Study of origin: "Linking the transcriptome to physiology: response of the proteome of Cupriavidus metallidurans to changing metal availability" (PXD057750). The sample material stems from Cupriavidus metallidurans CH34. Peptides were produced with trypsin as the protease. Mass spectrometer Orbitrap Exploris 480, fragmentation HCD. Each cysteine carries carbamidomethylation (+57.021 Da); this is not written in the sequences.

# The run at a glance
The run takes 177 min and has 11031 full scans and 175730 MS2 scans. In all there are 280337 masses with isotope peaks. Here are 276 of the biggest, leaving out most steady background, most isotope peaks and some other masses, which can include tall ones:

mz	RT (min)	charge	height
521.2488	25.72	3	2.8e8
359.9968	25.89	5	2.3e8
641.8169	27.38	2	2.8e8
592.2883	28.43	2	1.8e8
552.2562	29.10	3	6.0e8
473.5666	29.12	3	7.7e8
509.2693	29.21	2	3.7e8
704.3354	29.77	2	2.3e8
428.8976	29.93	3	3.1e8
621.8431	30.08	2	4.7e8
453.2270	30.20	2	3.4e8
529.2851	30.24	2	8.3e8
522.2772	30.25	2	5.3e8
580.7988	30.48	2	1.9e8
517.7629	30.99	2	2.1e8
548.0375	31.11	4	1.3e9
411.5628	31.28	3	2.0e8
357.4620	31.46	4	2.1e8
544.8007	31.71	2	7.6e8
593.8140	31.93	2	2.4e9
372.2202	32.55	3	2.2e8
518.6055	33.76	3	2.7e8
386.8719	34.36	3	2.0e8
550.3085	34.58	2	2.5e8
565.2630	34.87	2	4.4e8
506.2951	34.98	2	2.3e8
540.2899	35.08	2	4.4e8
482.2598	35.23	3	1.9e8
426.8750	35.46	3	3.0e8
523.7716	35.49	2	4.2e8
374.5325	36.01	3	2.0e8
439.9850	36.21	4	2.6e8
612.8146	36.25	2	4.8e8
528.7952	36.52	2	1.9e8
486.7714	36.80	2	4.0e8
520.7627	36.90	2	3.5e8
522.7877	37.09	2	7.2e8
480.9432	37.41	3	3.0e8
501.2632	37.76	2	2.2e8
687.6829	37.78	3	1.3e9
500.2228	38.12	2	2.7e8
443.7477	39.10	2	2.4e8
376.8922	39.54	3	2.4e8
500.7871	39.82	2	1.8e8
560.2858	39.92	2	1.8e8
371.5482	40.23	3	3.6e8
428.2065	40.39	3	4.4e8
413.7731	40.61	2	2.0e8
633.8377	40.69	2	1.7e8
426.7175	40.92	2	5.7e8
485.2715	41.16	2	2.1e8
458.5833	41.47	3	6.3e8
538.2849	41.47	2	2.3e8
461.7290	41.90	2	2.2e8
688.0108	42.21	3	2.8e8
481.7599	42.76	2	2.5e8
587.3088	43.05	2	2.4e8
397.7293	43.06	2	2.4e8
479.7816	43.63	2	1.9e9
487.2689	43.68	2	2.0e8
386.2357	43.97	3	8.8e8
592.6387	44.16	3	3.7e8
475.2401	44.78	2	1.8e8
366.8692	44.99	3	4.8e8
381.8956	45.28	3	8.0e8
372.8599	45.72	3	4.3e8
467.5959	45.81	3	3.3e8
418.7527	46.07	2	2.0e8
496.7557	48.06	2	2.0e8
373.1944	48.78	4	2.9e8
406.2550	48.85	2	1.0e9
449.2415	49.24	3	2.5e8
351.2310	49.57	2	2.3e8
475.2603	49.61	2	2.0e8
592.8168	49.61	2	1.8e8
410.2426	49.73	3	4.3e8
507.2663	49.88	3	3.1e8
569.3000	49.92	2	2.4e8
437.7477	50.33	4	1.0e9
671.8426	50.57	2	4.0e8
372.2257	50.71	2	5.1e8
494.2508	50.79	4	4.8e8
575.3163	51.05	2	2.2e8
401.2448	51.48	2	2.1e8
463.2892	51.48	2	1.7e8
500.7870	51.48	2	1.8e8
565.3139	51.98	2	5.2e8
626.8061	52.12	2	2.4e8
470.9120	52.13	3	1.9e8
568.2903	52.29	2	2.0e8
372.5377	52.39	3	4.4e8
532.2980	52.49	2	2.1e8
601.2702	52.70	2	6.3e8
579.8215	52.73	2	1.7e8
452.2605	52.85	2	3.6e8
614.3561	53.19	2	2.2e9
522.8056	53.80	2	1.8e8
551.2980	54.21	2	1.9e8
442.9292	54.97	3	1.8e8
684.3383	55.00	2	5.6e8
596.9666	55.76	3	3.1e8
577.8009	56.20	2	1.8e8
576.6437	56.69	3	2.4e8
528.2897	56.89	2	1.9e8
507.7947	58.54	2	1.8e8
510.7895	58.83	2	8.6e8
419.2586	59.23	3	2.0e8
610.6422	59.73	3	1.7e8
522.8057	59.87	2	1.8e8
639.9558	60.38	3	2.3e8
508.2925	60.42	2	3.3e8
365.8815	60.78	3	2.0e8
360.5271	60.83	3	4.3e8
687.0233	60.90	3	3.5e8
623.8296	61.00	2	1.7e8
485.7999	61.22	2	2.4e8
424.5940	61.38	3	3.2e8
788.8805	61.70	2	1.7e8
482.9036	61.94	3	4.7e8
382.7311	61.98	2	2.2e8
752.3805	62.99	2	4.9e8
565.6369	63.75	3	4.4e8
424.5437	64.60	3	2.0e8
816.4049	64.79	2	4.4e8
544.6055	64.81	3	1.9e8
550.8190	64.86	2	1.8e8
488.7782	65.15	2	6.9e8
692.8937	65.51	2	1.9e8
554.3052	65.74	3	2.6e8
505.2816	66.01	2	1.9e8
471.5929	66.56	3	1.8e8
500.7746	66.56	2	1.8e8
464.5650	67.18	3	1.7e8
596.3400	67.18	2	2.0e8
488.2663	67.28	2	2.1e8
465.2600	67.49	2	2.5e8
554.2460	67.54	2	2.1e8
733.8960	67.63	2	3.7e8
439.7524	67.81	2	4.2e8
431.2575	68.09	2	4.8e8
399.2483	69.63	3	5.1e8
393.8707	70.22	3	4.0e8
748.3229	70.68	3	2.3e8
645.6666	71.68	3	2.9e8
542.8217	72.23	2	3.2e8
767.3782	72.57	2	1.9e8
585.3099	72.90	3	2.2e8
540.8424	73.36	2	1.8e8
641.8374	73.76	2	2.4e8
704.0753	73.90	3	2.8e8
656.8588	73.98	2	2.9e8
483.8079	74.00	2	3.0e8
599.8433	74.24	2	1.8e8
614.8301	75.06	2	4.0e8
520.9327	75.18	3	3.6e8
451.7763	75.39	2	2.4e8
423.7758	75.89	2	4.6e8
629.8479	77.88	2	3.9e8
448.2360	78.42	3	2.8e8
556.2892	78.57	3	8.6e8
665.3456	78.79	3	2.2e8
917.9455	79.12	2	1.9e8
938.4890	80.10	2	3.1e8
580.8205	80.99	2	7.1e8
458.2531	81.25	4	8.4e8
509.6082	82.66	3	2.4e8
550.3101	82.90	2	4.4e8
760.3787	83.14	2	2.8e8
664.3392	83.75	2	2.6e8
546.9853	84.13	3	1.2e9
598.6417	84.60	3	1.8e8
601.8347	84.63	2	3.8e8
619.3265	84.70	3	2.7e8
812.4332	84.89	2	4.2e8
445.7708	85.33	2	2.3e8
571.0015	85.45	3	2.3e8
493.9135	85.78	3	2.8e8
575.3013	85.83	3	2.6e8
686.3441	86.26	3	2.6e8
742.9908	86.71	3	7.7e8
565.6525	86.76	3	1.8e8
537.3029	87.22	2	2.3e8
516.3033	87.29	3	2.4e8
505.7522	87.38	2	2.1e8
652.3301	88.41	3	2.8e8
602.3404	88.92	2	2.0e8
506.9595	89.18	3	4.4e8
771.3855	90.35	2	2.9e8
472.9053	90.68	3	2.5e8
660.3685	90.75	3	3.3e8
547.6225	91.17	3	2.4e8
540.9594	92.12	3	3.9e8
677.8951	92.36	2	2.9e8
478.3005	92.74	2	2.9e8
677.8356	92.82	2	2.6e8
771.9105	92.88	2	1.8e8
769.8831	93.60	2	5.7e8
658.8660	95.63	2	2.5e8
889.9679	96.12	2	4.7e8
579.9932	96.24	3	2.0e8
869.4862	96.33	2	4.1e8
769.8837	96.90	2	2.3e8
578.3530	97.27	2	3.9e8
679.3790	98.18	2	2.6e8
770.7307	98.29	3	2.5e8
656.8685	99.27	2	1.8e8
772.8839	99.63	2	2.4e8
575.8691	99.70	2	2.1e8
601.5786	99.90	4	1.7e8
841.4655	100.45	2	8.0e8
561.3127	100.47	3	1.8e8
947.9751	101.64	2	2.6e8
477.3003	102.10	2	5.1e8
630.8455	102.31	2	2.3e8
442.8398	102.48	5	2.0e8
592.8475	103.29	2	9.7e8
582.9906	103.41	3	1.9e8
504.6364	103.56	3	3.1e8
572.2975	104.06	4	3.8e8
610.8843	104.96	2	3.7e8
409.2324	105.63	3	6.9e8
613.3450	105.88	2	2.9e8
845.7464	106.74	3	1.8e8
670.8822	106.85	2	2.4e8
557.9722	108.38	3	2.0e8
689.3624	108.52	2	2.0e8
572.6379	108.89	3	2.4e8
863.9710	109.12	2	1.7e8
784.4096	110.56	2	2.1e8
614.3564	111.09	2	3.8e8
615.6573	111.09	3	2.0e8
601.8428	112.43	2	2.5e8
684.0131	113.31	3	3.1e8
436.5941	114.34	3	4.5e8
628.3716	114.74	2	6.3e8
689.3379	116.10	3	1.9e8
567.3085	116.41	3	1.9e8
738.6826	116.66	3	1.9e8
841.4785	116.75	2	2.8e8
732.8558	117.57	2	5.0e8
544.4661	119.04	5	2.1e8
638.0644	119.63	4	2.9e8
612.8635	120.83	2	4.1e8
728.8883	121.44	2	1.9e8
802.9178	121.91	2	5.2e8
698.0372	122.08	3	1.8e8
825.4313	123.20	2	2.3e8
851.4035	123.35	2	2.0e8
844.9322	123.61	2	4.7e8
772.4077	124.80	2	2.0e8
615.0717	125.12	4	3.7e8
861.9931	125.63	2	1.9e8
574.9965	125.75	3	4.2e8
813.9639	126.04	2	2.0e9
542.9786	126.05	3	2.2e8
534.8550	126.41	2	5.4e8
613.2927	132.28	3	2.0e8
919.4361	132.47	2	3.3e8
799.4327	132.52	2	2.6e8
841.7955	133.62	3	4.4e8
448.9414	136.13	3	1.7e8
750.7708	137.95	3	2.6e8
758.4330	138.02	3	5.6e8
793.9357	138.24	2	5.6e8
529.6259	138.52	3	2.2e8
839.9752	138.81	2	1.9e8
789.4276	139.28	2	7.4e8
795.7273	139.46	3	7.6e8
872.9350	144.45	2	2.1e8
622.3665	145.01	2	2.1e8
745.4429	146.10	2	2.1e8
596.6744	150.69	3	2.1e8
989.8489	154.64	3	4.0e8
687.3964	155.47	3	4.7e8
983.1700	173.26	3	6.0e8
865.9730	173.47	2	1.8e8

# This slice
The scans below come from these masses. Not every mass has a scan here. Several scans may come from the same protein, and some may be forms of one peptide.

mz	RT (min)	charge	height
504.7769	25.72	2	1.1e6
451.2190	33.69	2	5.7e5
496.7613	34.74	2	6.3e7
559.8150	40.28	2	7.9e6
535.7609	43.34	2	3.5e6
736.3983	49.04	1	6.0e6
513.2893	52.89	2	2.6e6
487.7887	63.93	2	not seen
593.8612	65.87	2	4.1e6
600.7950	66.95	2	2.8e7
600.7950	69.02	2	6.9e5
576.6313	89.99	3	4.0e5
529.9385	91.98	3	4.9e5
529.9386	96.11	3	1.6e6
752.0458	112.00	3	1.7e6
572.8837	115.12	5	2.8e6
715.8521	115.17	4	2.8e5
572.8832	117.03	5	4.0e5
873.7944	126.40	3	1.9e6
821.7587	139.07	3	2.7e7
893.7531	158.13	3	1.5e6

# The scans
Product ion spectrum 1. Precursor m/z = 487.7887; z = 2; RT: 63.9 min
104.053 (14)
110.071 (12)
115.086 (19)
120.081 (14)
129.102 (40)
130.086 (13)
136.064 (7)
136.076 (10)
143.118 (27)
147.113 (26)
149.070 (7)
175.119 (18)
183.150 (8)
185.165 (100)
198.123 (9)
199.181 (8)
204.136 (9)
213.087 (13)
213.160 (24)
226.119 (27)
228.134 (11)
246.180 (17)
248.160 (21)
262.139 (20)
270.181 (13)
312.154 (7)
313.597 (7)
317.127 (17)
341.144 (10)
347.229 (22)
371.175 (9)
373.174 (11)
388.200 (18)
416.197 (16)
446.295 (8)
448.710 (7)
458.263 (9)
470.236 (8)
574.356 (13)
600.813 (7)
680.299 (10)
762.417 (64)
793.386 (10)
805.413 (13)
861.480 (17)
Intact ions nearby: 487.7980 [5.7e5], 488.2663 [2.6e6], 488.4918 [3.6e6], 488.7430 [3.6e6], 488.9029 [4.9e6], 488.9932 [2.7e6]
Interpreted peaks: a2+ at 185.165; y8+ at 762.417; y1-H2O+ at 129.102; y1+ at 147.113; b2+ at 213.160; y3+ at 347.229; y2+ at 248.160; y9+ at 861.480; internal GMGA at 317.127; immonium M at 104.053; b3+ at 270.181; y1-NH3+ at 130.086; y6+ at 574.356; internal GAV at 228.134; y4+ at 446.295
Matches: {"IVGMGAVVTK": "99%"}
From: Acetyl transferase protein (Rmet_1168, Q1LP72)

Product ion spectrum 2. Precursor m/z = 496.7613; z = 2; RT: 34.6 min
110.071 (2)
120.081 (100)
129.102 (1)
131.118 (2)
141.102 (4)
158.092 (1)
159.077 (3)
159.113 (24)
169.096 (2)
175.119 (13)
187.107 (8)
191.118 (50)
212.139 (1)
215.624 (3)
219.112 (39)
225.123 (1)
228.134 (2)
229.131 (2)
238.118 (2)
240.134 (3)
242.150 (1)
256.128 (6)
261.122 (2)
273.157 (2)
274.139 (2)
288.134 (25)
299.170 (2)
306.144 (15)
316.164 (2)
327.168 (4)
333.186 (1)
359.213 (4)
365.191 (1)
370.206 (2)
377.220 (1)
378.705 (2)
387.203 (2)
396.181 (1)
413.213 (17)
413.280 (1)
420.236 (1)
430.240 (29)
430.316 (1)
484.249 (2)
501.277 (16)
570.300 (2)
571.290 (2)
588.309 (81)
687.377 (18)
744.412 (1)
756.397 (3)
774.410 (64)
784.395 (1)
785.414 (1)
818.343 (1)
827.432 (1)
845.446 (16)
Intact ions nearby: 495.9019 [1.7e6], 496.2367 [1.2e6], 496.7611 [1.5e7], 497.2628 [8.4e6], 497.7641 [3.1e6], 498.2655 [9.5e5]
Interpreted peaks: immonium F at 120.081; y6+ at 588.309; y8+ at 774.410; a2+ at 191.118; b2+ at 219.112; y4+ at 430.240; b3-H2O+ at 288.134; internal SV-CO at 159.113; y7+ at 687.377; y4-NH3+ at 413.213; y9+ at 845.446; y5+ at 501.277; b3+ at 306.144; y1+ at 175.119; internal SV at 187.107; internal SAP at 256.128; internal APSA at 327.168; internal AP-CO at 141.102; internal AS at 159.077; y8-H2O+ at 756.397; y6-H2O+ at 570.300; y5-NH3+ at 484.249; b4-H2O+ at 387.203; internal SVS at 274.139; internal AP at 169.096; y3-NH3+ at 316.164; y2-NH3+ at 229.131; y8-H2O++ at 378.705; internal SAP-H2O at 238.118; y9-H2O+ at 827.432; y3+ at 333.186; y1-NH3+ at 158.092
Matches: {"FASVSAPSAR": "99%"}
From: Acetyl transferase protein (Rmet_1168, Q1LP72)

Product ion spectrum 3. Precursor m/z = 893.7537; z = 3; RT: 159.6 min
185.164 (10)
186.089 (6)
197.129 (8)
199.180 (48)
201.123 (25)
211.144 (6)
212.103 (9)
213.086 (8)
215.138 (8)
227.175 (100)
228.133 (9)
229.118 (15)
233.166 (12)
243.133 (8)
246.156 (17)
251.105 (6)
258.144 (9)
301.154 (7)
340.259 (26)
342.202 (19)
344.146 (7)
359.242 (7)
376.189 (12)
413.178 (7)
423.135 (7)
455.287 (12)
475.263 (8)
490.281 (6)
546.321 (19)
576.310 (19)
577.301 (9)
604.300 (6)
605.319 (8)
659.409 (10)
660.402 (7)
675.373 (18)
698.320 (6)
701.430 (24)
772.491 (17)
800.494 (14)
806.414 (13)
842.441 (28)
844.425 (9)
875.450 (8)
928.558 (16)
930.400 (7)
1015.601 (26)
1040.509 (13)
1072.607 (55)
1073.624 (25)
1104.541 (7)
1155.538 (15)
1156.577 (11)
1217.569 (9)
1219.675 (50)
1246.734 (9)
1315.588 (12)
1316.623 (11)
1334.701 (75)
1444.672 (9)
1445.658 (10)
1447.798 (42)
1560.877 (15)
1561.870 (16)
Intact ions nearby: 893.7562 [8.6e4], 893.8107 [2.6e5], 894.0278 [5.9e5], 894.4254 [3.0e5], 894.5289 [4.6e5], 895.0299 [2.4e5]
Interpreted peaks: y5+ at 576.310; y6+ at 675.373; y10+ at 1155.538; y7+ at 806.414; y9+ at 1040.509; b3+ at 376.189; y11+ at 1315.588; a2+ at 233.166; y4+ at 475.263; y8-H2O+ at 875.450; b11+ at 1104.541; b5+ at 604.300
Matches: {"FLDEVSLGDGAIFCDFSMVTSNVR": "90%"}
From: Acetyl transferase protein (Rmet_1168, Q1LP72)
Looks chimeric with: ILILDFGSQVTQLIAR, 2+, precursor 894.03. Ions: b2+ at 227.175; y2+ at 246.156; b3+ at 340.259; y3+ at 359.242; y6+ at 701.430; y7+ at 800.494; y8+ at 928.558; y10+ at 1072.607; y11+ at 1219.675; y12+ at 1334.701; y13+ at 1447.798; y14+ at 1560.877

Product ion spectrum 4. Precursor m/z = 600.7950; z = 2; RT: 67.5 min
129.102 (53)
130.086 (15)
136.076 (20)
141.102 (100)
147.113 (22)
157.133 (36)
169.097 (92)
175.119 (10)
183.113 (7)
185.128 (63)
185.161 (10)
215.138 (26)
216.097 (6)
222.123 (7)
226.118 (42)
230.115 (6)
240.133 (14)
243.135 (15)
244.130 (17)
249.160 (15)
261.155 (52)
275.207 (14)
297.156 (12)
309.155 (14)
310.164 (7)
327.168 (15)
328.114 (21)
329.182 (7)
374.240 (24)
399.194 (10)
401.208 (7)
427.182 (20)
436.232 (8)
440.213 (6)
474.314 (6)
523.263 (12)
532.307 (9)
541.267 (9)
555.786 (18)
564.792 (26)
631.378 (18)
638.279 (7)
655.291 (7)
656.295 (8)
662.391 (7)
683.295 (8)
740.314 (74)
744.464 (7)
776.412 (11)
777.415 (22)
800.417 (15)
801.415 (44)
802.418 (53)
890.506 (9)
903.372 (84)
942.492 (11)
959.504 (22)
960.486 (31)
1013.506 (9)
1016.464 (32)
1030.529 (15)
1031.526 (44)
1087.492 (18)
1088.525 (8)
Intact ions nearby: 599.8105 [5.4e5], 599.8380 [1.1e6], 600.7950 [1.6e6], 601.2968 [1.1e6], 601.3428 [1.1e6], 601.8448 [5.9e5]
Interpreted peaks: y8+ at 903.372; y7+ at 740.314; b2+ at 185.128; a2+ at 157.133; y9+ at 1016.464; immonium Y at 136.076; y10+ at 1087.492; y5+ at 523.263; y1+ at 175.119; y6+ at 683.295; y4+ at 436.232
Matches: {"IAIYGCSGFGR": "99%"}
From: Acetyl transferase protein (Rmet_1168, Q1LP72)

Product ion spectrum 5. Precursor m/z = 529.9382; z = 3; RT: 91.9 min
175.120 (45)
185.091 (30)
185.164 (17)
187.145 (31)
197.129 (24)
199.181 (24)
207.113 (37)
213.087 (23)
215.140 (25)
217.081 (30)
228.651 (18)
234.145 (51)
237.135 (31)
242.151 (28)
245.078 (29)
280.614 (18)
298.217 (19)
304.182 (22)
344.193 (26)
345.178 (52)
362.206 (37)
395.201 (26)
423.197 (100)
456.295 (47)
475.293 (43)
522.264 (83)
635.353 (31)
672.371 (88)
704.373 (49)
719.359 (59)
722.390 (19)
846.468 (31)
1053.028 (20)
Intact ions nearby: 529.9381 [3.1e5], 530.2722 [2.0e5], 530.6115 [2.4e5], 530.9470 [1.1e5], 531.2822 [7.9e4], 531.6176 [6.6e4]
Interpreted peaks: b4+ at 423.197; b5+ at 522.264; y6+ at 719.359; y3-NH3+ at 345.178; y2+ at 234.145; b7-H2O+ at 704.373; y4+ at 475.293; y3+ at 362.206; b6+ at 635.353; internal HV at 237.135; internal DE-CO at 217.081; internal DE at 245.078; internal LQ at 242.151; y3-H2O+ at 344.193; b7+ at 722.390
Matches: {"N[Deamidated]GIHVISFDELQSK": "98%"}
From: Acetyl transferase protein (Rmet_1168, Q1LP72)

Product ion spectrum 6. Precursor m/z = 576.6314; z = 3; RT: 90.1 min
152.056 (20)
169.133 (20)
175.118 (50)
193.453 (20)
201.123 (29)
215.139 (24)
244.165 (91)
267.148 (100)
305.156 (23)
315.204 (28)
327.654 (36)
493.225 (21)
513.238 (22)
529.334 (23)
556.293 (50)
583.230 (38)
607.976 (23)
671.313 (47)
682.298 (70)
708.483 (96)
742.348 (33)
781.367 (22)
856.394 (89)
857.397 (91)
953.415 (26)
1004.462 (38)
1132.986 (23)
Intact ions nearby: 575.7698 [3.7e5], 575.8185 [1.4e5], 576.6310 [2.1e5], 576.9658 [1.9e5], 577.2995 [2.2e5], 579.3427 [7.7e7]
Interpreted peaks: y2+ at 244.165; b6+ at 682.298; b5+ at 583.230; y3+ at 315.204; b9+ at 953.415; y5+ at 529.334; b7+ at 781.367
Matches: {"VAHDCVVGDFVTLAPK": "90%"}
From: Acetyl transferase protein (Rmet_1168, Q1LP72)

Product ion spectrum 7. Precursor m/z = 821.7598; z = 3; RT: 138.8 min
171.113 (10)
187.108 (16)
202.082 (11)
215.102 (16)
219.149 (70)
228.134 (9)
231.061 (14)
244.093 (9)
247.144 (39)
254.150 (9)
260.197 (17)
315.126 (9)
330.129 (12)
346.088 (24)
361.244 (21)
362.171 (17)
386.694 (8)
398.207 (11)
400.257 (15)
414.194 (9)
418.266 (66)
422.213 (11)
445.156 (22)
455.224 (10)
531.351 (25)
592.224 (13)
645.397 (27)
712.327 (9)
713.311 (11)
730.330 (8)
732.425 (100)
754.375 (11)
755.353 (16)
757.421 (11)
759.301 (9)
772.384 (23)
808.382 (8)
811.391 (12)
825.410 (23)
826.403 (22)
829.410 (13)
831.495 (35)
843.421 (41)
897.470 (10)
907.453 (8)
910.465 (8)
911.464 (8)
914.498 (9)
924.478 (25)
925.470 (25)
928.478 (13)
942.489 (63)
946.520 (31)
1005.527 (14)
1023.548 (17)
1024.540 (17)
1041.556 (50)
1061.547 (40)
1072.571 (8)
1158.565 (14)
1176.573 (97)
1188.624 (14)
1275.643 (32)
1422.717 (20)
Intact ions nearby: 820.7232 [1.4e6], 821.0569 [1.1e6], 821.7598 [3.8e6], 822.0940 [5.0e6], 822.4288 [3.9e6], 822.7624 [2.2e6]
Interpreted peaks: y7+ at 732.425; y11+ at 1176.573; internal VF-CO at 219.149; y4+ at 418.266; b10+ at 942.489; b11+ at 1041.556; b9+ at 843.421; y10+ at 1061.547; internal VF at 247.144; y8+ at 831.495; y12+ at 1275.643; y9+ at 946.520; y6+ at 645.397; b10-NH3+ at 925.470; y5+ at 531.351; b10-H2O+ at 924.478; internal DDD at 346.088; b8+ at 772.384; b9-H2O+ at 825.410; internal VDDD at 445.156; y3+ at 361.244; y13+ at 1422.717; y19++ at 1024.540; y2+ at 260.197; b11-H2O+ at 1023.548; internal FVD at 362.171; internal VD at 215.102; internal VS at 187.108; b8-NH3+ at 755.353; y4-H2O+ at 400.257; y11-H2O+ at 1158.565; b12+ at 1188.624; internal DD at 231.061; internal VDD at 330.129; internal SN at 202.082; b5-H2O+ at 398.207; b8-H2O+ at 754.375; b2+ at 171.113; internal LN at 228.134; internal NE at 244.093; a10+ at 914.498
Matches: {"IGSGTLNEAVVFVDDDVSNIGTIK": "99%"}
From: Acetyl transferase protein (Rmet_1168, Q1LP72)

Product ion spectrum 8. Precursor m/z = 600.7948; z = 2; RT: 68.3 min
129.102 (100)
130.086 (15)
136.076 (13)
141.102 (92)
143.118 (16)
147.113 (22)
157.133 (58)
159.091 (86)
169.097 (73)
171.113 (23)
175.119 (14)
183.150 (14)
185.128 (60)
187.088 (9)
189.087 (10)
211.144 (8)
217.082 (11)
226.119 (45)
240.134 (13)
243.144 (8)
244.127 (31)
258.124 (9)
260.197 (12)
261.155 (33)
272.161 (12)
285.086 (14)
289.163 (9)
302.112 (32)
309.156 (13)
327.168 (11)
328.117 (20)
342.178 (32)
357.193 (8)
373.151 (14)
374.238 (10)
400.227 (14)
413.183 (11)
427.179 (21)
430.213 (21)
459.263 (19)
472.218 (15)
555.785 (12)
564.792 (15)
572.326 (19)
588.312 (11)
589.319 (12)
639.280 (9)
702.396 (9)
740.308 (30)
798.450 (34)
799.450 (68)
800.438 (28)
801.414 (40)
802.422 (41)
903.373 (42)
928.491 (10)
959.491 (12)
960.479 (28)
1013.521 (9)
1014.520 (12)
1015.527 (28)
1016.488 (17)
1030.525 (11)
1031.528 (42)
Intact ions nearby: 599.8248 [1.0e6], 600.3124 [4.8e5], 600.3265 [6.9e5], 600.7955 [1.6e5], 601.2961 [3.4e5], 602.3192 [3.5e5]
The same precursor as scan 4. Recurring here: that scan's b2+, y1+, y7+ and y8+.
Interpreted peaks: b2+ at 185.128; a2+ at 157.133; y8+ at 903.373; y7+ at 740.308; y1+ at 175.119; immonium Y at 136.076
Matches: {"IAIYGCSGFGR": "90%"}
From: Acetyl transferase protein (Rmet_1168, Q1LP72)
Looks chimeric with: ALSEPLEGLGGR, 2+, precursor 599.82. Ions: b3+ at 272.161; y3+ at 289.163; y6+ at 588.312; y8+ at 798.450; y10+ at 1014.520

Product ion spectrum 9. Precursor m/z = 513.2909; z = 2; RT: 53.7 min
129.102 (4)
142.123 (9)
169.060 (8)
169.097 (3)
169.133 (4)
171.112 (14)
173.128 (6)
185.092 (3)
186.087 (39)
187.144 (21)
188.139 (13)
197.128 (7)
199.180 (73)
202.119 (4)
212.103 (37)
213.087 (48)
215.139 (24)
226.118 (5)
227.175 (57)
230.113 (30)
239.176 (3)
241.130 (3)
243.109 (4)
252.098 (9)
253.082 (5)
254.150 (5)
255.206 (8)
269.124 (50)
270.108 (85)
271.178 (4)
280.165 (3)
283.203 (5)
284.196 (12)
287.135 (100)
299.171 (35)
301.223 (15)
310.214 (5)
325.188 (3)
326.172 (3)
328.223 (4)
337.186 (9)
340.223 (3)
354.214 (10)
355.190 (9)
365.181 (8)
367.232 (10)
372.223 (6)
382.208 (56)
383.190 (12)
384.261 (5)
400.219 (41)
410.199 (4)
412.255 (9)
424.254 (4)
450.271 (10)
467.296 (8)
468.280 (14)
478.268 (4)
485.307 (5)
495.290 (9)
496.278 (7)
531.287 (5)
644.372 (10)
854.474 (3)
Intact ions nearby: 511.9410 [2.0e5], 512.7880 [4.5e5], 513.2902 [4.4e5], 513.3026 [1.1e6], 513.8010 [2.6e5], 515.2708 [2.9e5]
Interpreted peaks: b3+ at 287.135; b3-NH3+ at 270.108; b3-H2O+ at 269.124; b2+ at 186.087; internal EKPL at 468.280; b2-NH3+ at 169.060; y2-NH3+ at 271.178
Matches: {"QGTPEKPLR": "30%"}
From: Acetyl transferase protein (Rmet_1168, Q1LP72), if the peptide is right

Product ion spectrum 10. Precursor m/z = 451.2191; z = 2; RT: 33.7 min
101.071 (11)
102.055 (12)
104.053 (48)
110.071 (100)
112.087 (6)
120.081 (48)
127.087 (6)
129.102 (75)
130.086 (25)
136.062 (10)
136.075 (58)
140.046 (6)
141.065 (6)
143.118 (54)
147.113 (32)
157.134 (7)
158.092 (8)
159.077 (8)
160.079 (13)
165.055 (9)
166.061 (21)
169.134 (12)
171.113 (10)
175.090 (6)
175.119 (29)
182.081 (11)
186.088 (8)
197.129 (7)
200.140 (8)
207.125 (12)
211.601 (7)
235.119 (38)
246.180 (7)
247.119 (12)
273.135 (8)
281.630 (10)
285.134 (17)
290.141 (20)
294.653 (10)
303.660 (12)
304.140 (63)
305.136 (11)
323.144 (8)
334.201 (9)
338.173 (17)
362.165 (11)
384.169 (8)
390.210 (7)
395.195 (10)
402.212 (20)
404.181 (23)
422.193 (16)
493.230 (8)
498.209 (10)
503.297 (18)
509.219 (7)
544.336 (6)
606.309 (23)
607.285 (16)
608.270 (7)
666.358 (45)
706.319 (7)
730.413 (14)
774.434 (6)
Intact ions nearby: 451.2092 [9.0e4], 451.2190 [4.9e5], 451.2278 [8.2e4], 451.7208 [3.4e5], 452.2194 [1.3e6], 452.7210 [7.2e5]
Interpreted peaks: immonium H at 110.071; b5++ at 304.140; immonium Y at 136.075; immonium F at 120.081; b3-H2O+ at 404.181; b2+ at 285.134; b3+ at 422.193; b4++ at 247.119; y1+ at 182.081; internal HAN at 323.144; b4+ at 493.230
Matches: {"HFHANIY": "90%"}
From: Acetyl transferase protein (Rmet_1168, Q1LP72)

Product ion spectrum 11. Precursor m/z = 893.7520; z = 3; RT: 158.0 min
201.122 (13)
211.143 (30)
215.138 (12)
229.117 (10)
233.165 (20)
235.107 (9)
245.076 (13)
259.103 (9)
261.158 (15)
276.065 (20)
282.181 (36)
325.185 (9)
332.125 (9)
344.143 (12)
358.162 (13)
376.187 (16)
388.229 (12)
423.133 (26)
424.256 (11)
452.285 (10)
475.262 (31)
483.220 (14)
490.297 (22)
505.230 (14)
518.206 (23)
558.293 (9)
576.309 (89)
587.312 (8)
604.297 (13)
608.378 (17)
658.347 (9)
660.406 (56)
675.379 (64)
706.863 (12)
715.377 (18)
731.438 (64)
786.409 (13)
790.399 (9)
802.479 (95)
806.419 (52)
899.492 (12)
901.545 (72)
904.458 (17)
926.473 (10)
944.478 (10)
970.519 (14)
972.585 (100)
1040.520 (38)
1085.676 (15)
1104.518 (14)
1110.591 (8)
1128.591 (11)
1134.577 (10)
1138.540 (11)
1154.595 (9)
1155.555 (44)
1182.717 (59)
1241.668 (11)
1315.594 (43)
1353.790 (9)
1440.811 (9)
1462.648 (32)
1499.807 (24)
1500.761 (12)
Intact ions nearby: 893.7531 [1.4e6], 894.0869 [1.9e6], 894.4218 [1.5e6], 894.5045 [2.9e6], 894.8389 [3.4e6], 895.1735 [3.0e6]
Same precursor as scan 3, but 2 min earlier. The peaks in common include scan 3's b5+, b11+, y4+, y5+, y6+, y7+, y9+ and y10+.
Interpreted peaks: y5+ at 576.309; y6+ at 675.379; y7+ at 806.419; y10+ at 1155.555; y9+ at 1040.520; y12+ at 1462.648; y4+ at 475.262; internal FCD at 423.133; a2+ at 233.165; b3+ at 376.187; b2+ at 261.158; b11+ at 1104.518; b4+ at 505.230; internal LDE at 358.162; b5+ at 604.297; b7-H2O+ at 786.409; internal DEV at 344.143; y3+ at 388.229; y6-NH3+ at 658.347
Matches: {"FLDEVSLGDGAIFCDFSMVTSNVR": "99%"}
From: Acetyl transferase protein (Rmet_1168, Q1LP72)

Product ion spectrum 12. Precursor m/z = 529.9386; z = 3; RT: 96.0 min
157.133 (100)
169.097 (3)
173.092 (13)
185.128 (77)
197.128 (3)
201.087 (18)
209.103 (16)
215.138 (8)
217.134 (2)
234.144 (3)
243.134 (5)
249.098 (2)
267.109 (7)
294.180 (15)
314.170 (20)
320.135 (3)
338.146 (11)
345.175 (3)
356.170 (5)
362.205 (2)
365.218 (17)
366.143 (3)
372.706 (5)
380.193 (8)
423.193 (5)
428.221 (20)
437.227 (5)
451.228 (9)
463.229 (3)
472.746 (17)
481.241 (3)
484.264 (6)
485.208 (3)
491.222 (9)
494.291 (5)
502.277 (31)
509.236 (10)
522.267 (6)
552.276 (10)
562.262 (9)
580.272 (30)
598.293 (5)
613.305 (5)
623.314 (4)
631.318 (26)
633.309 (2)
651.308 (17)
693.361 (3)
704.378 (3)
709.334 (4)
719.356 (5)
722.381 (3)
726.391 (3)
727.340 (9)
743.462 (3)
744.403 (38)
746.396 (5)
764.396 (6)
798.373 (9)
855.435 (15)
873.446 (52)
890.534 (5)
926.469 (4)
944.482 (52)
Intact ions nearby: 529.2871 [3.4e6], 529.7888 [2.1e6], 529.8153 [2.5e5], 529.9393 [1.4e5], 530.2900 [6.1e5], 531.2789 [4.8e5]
The same precursor as scan 5, but 4 min later. Shared peaks include that scan's b5+, b7+, y2+, y3+ and y6+.
Interpreted peaks: y3-NH3++ at 173.092; b5+ at 522.267; y6+ at 719.356; y2+ at 234.144; y3-NH3+ at 345.175; b7+ at 722.381; b7-H2O+ at 704.378; y3+ at 362.205
Matches: {"N[Deamidated]GIHVISFDELQSK": "70%"}
From: Acetyl transferase protein (Rmet_1168, Q1LP72), if the peptide is right

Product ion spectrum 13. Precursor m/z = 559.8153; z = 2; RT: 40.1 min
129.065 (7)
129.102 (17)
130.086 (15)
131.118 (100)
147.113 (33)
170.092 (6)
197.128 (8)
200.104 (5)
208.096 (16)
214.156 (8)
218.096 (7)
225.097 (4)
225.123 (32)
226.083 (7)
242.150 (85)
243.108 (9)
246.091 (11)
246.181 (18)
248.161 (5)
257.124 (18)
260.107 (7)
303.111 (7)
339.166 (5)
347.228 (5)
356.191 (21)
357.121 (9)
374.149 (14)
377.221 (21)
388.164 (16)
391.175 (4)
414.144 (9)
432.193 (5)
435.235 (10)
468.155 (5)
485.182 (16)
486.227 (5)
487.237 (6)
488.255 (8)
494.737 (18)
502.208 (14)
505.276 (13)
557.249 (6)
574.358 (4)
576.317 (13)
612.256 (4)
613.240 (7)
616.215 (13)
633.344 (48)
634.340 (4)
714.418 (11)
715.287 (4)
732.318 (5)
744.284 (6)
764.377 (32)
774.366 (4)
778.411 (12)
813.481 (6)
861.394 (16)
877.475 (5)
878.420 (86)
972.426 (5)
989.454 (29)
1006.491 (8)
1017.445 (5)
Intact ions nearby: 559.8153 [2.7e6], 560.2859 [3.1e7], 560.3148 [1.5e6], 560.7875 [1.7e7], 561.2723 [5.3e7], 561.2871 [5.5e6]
Against scan 1, this peptide measures about 144.05 Da heavier. The peaks in common include that scan's y1+, y2+, y3+ and y6+.
Interpreted peaks: b3+ at 242.150; y1+ at 147.113; y1-H2O+ at 129.102; y1-NH3+ at 130.086; y8+ at 778.411; y8-CH4SO+ at 714.418; a3+ at 214.156; b2+ at 129.065; y9-CH4SO+ at 813.481; y2+ at 248.161; y3+ at 347.228; y9+ at 877.475; y6+ at 574.358
Matches: {"GAIVGM[Oxidation]GAVVTK": "99%"}
From: Acetyl transferase protein (Rmet_1168, Q1LP72)
Looks chimeric with: LQNMGAQMVK, 2+, precursor 560.29. Ions: y2+ at 246.181; b3+ at 356.191; y3+ at 377.221; y4+ at 505.276; y5+ at 576.317; y7+ at 764.377; y8+ at 878.420

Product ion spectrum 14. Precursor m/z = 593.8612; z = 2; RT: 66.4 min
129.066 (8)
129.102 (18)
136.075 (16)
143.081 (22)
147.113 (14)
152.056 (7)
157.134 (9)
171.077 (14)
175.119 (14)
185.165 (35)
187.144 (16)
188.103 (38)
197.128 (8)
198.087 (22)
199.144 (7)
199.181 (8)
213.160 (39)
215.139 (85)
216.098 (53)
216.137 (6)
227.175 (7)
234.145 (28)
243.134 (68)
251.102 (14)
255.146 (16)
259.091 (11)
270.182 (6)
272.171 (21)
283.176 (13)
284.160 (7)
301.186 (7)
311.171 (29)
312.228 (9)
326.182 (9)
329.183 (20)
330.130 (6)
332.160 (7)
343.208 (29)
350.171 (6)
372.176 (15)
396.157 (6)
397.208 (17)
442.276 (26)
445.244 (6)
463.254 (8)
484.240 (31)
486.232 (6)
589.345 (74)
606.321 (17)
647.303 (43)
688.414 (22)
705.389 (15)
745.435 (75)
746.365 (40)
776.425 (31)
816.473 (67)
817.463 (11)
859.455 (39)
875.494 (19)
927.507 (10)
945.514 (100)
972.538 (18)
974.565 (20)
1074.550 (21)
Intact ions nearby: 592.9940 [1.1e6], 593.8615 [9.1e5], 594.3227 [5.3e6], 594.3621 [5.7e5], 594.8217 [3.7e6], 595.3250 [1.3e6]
Interpreted peaks: b2+ at 213.160; a2+ at 185.165; y8+ at 776.425; y10+ at 974.565; y9+ at 875.494; y6+ at 606.321; y7+ at 705.389; y1+ at 175.119; b3+ at 312.228; y4-NH3+ at 445.244
Matches: {"LVVVAVGSSTVR": "90%"}
From: Acetyl transferase protein (Rmet_1168, Q1LP72)
Looks chimeric with: LEEAGVFVAPR, 2+, precursor 594.32. Ions: b2+ at 243.134; y2+ at 272.171; y3+ at 343.208; b3+ at 372.176; y4+ at 442.276; y5+ at 589.345; y6+ at 688.414; y7+ at 745.435; y8+ at 816.473; y9+ at 945.514

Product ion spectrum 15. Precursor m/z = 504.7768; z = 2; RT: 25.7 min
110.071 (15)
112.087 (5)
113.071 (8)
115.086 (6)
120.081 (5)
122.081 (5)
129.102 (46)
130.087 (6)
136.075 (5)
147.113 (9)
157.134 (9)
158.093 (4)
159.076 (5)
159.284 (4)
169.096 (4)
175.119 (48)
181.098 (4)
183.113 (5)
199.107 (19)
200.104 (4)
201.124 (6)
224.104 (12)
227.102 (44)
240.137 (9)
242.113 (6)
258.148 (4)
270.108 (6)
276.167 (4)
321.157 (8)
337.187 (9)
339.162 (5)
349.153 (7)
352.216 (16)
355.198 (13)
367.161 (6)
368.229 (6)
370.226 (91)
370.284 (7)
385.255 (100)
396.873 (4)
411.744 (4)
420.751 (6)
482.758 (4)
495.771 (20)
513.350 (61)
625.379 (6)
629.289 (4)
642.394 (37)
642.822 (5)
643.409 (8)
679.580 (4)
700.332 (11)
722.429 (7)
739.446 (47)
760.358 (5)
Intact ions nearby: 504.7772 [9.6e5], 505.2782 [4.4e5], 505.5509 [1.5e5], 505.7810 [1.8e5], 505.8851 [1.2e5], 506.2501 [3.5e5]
Interpreted peaks: y3+ at 385.255; y6++ at 370.226; y4+ at 513.350; y1+ at 175.119; y6+ at 739.446; internal PE at 227.102; y5+ at 642.394; parent-H2O++ at 495.771; internal TP at 199.107; internal PEK at 355.198; internal PEK-H2O at 337.187; b4-H2O+ at 349.153; b3+ at 270.108; y3-NH3+ at 368.229; y7++ at 420.751; b4+ at 367.161; a3+ at 242.113; internal GT at 159.076; immonium R-NH3 at 112.087; internal TP-H2O at 181.098; y1-NH3+ at 158.093; y7-H2O++ at 411.744
Matches: {"[Gln->pyro-Glu]-QGTPEKPLR": "99%"}
From: Acetyl transferase protein (Rmet_1168, Q1LP72)

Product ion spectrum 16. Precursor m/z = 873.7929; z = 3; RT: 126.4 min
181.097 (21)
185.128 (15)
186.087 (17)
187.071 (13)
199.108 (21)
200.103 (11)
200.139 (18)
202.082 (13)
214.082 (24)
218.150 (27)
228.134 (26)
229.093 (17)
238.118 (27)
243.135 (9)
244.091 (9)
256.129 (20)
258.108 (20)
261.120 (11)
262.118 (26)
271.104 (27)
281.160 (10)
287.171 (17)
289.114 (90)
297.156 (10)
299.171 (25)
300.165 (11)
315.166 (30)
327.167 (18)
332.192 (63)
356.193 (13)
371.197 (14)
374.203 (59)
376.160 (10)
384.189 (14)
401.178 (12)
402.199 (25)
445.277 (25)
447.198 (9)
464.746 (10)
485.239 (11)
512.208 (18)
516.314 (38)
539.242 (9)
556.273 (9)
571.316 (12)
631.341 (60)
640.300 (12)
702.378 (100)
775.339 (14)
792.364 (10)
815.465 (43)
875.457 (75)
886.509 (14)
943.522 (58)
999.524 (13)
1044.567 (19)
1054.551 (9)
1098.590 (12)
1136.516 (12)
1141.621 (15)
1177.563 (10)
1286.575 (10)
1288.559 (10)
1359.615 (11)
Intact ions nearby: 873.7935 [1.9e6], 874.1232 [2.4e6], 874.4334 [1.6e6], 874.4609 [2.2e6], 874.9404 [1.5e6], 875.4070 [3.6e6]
Interpreted peaks: b10+ at 999.524; b11+ at 1098.590; b9++ at 464.746
Matches: {"RIGSGTLNEAVVFVDDDVSNIGTIK": "60%"}
From: Acetyl transferase protein (Rmet_1168, Q1LP72), if the peptide is right

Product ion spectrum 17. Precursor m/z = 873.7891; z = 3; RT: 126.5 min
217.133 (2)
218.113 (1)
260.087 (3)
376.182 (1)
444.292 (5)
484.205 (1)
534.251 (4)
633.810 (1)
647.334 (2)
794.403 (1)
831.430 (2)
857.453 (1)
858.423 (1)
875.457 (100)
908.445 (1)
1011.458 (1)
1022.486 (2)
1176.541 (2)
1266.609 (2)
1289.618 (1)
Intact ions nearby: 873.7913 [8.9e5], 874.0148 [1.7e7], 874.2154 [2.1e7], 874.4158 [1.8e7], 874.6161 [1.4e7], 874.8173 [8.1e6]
Interpreted peaks: no assignments
Matches: {"RIGSGTLNEAVVFVDDDVSNIGTIK": "60%"}
From: Acetyl transferase protein (Rmet_1168, Q1LP72), if the peptide is right

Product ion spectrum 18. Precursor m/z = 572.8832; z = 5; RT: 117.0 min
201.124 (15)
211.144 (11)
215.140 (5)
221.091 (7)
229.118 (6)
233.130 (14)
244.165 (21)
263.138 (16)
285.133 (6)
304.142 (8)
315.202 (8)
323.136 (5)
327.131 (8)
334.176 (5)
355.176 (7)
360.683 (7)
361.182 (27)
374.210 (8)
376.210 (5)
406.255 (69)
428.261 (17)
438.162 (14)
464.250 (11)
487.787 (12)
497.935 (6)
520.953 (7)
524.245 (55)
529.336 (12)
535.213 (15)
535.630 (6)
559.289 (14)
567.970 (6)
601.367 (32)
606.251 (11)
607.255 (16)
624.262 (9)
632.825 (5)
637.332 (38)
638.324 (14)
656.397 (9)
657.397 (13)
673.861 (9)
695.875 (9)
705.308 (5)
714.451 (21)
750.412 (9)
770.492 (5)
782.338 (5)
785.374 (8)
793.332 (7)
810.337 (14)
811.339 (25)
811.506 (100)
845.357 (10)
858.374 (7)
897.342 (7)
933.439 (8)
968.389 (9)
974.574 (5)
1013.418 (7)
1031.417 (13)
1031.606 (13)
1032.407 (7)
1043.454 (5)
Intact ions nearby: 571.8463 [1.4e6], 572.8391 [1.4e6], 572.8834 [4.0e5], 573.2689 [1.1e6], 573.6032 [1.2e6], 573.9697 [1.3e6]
Relative to scan 6, the neutral mass is about 1132.51 Da heavier. The peaks in common include that scan's y2+, y3+ and y5+.
Interpreted peaks: y2+ at 244.165; y5+ at 529.336; y3+ at 315.202; b5++ at 304.142; b14++ at 858.374; b6++ at 360.683; b2+ at 285.133; b18++ at 1043.454
Matches: {"HFHANIYSYVAHDCVVGDFVTLAPK": "90%"}
From: Acetyl transferase protein (Rmet_1168, Q1LP72)
Looks chimeric with: AVAFM[Oxidation]MDDALLYGER, 3+, precursor 573.27. Ions: y3+ at 361.182; y4+ at 524.245; y5+ at 637.332; y6+ at 750.412; b8+ at 897.342; b9+ at 968.389

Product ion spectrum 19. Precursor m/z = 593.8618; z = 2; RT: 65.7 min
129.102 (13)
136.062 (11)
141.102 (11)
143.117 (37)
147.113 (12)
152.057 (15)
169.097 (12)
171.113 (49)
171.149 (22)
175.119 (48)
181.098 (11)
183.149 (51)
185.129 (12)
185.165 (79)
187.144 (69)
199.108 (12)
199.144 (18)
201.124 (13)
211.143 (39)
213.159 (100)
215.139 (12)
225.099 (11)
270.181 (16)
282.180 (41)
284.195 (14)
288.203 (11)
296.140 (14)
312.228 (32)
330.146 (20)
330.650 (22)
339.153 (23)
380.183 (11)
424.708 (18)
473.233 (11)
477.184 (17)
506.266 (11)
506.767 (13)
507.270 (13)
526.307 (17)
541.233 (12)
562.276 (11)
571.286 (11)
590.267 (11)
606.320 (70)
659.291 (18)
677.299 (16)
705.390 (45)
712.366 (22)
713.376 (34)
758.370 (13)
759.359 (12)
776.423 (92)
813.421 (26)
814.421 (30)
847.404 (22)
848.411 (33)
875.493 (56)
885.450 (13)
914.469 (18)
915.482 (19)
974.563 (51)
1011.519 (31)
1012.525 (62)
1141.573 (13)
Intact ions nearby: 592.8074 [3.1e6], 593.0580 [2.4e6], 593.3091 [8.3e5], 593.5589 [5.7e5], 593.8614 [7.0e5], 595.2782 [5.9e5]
Same precursor as scan 14. Shared peaks include scan 14's b2+, b3+, y1+, y6+, y7+, y8+, y9+ and y10+.
Interpreted peaks: b2+ at 213.159; y8+ at 776.423; a2+ at 185.165; y6+ at 606.320; y9+ at 875.493; y10+ at 974.563; y1+ at 175.119; y7+ at 705.390; b3+ at 312.228; internal VVA at 270.181
Matches: {"LVVVAVGSSTVR": "99%"}
From: Acetyl transferase protein (Rmet_1168, Q1LP72)

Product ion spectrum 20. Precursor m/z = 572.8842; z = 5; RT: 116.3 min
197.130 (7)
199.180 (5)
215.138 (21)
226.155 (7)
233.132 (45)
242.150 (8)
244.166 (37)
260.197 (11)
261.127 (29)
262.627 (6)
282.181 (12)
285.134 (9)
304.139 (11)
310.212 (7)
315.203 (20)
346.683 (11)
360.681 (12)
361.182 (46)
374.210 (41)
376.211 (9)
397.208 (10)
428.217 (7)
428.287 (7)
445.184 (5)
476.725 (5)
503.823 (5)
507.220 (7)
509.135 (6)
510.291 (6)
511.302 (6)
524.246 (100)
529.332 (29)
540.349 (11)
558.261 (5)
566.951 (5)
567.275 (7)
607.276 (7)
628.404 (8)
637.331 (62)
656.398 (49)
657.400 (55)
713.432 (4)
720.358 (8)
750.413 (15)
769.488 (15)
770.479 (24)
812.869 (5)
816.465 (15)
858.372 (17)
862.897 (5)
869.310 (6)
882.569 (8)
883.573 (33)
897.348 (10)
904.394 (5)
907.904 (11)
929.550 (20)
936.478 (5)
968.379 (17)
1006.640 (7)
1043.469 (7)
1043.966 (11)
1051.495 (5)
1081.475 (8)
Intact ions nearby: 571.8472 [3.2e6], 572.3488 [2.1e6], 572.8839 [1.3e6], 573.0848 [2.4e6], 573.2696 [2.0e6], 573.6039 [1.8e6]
Same precursor as scan 18. The peaks in common include that scan's b2+, b5++, b6++, b14++, b18++, y2+, y3+ and y5+.
Interpreted peaks: y2+ at 244.166; y5+ at 529.332; y3+ at 315.203; b14++ at 858.372; b6++ at 360.681; b5++ at 304.139; b15++ at 907.904; b18++ iso1 at 1043.966; b2+ at 285.134; y6+ at 628.404; b6+ at 720.358; b5+ at 607.276; y4+ at 428.287; b18++ at 1043.469; y2-H2O+ at 226.155; b8-H2O++ at 476.725; b9-H2O++ at 558.261
Matches: {"HFHANIYSYVAHDCVVGDFVTLAPK": "90%"}
From: Acetyl transferase protein (Rmet_1168, Q1LP72)

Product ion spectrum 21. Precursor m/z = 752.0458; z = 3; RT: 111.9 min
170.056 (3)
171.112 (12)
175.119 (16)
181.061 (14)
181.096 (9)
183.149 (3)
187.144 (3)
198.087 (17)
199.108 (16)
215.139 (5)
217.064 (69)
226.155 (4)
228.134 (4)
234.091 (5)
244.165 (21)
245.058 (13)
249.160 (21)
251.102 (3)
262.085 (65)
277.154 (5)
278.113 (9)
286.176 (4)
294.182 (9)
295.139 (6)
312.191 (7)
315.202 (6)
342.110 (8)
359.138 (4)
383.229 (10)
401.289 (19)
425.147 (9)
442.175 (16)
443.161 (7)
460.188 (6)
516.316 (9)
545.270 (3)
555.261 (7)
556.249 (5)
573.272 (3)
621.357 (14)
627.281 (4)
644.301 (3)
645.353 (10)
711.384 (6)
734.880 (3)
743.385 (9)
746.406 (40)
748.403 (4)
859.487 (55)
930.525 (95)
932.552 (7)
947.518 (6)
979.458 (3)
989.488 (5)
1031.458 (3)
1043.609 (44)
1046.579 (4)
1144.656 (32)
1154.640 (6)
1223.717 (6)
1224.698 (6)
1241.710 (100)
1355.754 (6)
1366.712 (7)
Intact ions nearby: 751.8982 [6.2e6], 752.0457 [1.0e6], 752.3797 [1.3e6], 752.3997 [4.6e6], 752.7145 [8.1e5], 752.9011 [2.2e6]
Interpreted peaks: y2+ at 244.165; a2+ at 249.160; y9+ at 947.518; y3+ at 315.202; y18++ at 989.488; b2+ at 277.154; y10+ at 1046.579; y2-H2O+ at 226.155
Matches: {"IYSYVAHDCVVGDFVTLAPK": "35%"}
From: Acetyl transferase protein (Rmet_1168, Q1LP72), if the peptide is right

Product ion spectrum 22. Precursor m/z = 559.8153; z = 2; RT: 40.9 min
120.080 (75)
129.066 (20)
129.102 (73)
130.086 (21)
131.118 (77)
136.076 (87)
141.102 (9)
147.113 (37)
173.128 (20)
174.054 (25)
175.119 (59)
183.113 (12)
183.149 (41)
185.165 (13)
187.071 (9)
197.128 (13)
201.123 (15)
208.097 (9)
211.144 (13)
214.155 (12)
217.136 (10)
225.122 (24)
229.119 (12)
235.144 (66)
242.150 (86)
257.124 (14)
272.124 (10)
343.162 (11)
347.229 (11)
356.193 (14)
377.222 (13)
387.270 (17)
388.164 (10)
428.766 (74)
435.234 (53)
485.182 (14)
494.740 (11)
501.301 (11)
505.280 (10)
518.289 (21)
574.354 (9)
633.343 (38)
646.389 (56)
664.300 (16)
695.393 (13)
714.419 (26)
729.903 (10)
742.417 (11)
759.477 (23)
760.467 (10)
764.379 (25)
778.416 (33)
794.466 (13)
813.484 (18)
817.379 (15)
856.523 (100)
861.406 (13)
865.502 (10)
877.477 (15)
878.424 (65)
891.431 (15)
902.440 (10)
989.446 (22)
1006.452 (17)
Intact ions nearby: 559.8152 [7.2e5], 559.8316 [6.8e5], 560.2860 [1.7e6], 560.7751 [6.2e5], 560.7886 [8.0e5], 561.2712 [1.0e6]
Same precursor as scan 13. Recurring here: scan 13's b2+, b3+, y1+, y3+, y6+, y8+ and y9+.
Interpreted peaks: b3+ at 242.150; y1-H2O+ at 129.102; y1+ at 147.113; y8+ at 778.416; y8-CH4SO+ at 714.419; y1-NH3+ at 130.086; b2+ at 129.066; y9-CH4SO+ at 813.484; y9+ at 877.477; a3+ at 214.155; y3+ at 347.229; y6+ at 574.354
Matches: {"GAIVGM[Oxidation]GAVVTK": "90%"}
From: Acetyl transferase protein (Rmet_1168, Q1LP72)
Looks chimeric with: LDNLNDPYR, 2+, precursor 560.27. Ions: y1+ at 175.119; b2+ at 229.119; b3+ at 343.162; y3+ at 435.234; y5+ at 664.300; y7+ at 891.431; y8+ at 1006.452

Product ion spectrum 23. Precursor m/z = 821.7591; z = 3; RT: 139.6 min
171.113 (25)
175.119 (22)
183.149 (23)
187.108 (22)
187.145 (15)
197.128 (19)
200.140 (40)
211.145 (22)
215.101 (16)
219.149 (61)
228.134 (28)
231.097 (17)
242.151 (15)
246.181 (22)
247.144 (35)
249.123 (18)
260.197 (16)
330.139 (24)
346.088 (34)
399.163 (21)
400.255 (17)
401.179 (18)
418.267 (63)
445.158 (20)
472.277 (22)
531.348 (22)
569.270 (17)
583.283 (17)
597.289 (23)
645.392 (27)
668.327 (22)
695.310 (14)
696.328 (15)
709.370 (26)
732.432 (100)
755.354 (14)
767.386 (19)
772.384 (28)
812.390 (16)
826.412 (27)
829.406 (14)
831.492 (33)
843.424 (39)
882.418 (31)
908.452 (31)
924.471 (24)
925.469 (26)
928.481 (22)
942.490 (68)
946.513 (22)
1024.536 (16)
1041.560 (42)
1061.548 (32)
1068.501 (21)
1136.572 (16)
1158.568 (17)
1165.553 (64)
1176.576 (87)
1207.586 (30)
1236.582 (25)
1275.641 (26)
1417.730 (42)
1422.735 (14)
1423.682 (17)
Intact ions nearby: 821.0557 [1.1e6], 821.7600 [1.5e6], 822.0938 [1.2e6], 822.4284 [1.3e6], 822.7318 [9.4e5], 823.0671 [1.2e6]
Same precursor as scan 7. Shared peaks include that scan's y6+, y7+, y8+, y9+, y10+, y11+, y12+ and y19++.
Interpreted peaks: y7+ at 732.432; y11+ at 1176.576; b10+ at 942.490; y4+ at 418.267; internal VF-CO at 219.149; b11+ at 1041.560; internal LN-CO at 200.140; b9+ at 843.424; internal VF at 247.144; internal DDD at 346.088; y8+ at 831.492; y10+ at 1061.548; b8+ at 772.384; internal LN at 228.134; y6+ at 645.392; y12+ at 1275.641; b10-NH3+ at 925.469; b2+ at 171.113; b10-H2O+ at 924.471; y5+ at 531.348; internal VS at 187.108; y9+ at 946.513; internal VDDD at 445.158; y11-H2O+ at 1158.568; y4-H2O+ at 400.255; y19++ at 1024.536; y2+ at 260.197; internal VD at 215.101; b8-NH3+ at 755.354
Matches: {"IGSGTLNEAVVFVDDDVSNIGTIK": "99%"}
From: Acetyl transferase protein (Rmet_1168, Q1LP72)
Looks chimeric with: EFAAAELGLNDVAPWDVAYASEK, 3+, precursor 822.74. Ions: y5+ at 597.289; y6+ at 668.327; y8+ at 882.418; y9+ at 1068.501; y10+ at 1165.553; y11+ at 1236.582

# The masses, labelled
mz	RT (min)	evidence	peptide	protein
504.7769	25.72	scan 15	[Gln->pyro-Glu]-QGTPEKPLR	Acetyl transferase protein (Q1LP72)
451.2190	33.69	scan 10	HFHANIY	Acetyl transferase protein (Q1LP72)
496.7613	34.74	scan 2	FASVSAPSAR	Acetyl transferase protein (Q1LP72)
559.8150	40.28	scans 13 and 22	GAIVGM[Oxidation]GAVVTK	Acetyl transferase protein (Q1LP72)
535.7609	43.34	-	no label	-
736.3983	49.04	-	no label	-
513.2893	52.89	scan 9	QGTPEKPLR (only a guess)	Acetyl transferase protein (Q1LP72), if the peptide is right
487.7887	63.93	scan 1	IVGMGAVVTK	Acetyl transferase protein (Q1LP72)
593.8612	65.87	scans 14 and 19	LVVVAVGSSTVR	Acetyl transferase protein (Q1LP72)
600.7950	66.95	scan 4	IAIYGCSGFGR	Acetyl transferase protein (Q1LP72)
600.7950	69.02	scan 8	IAIYGCSGFGR	Acetyl transferase protein (Q1LP72)
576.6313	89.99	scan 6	VAHDCVVGDFVTLAPK	Acetyl transferase protein (Q1LP72)
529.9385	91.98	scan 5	N[Deamidated]GIHVISFDELQSK	Acetyl transferase protein (Q1LP72)
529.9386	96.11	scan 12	N[Deamidated]GIHVISFDELQSK (uncertain)	Acetyl transferase protein (Q1LP72), if the peptide is right
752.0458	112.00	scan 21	IYSYVAHDCVVGDFVTLAPK (only a guess)	Acetyl transferase protein (Q1LP72), if the peptide is right
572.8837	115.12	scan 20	HFHANIYSYVAHDCVVGDFVTLAPK	Acetyl transferase protein (Q1LP72)
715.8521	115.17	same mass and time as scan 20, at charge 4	HFHANIYSYVAHDCVVGDFVTLAPK	Acetyl transferase protein (Q1LP72)
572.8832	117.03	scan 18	HFHANIYSYVAHDCVVGDFVTLAPK	Acetyl transferase protein (Q1LP72)
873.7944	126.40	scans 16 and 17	RIGSGTLNEAVVFVDDDVSNIGTIK (uncertain)	Acetyl transferase protein (Q1LP72), if the peptide is right
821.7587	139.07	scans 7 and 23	IGSGTLNEAVVFVDDDVSNIGTIK	Acetyl transferase protein (Q1LP72)
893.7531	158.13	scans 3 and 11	FLDEVSLGDGAIFCDFSMVTSNVR	Acetyl transferase protein (Q1LP72)

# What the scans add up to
- Scans 1, 2, 3, 4, 5, 6, 7, 8, 10, 11, 13, 14, 15, 18, 19, 20, 22 and 23: 12 peptides of Acetyl transferase protein (Rmet_1168, Q1LP72). These scans cover residues 3-13, 26-63, 68-79, 93-126, 130-154, 177-185 and 189-200 of its 217 residues. Scans 9, 12, 16, 17 and 21 may belong here too.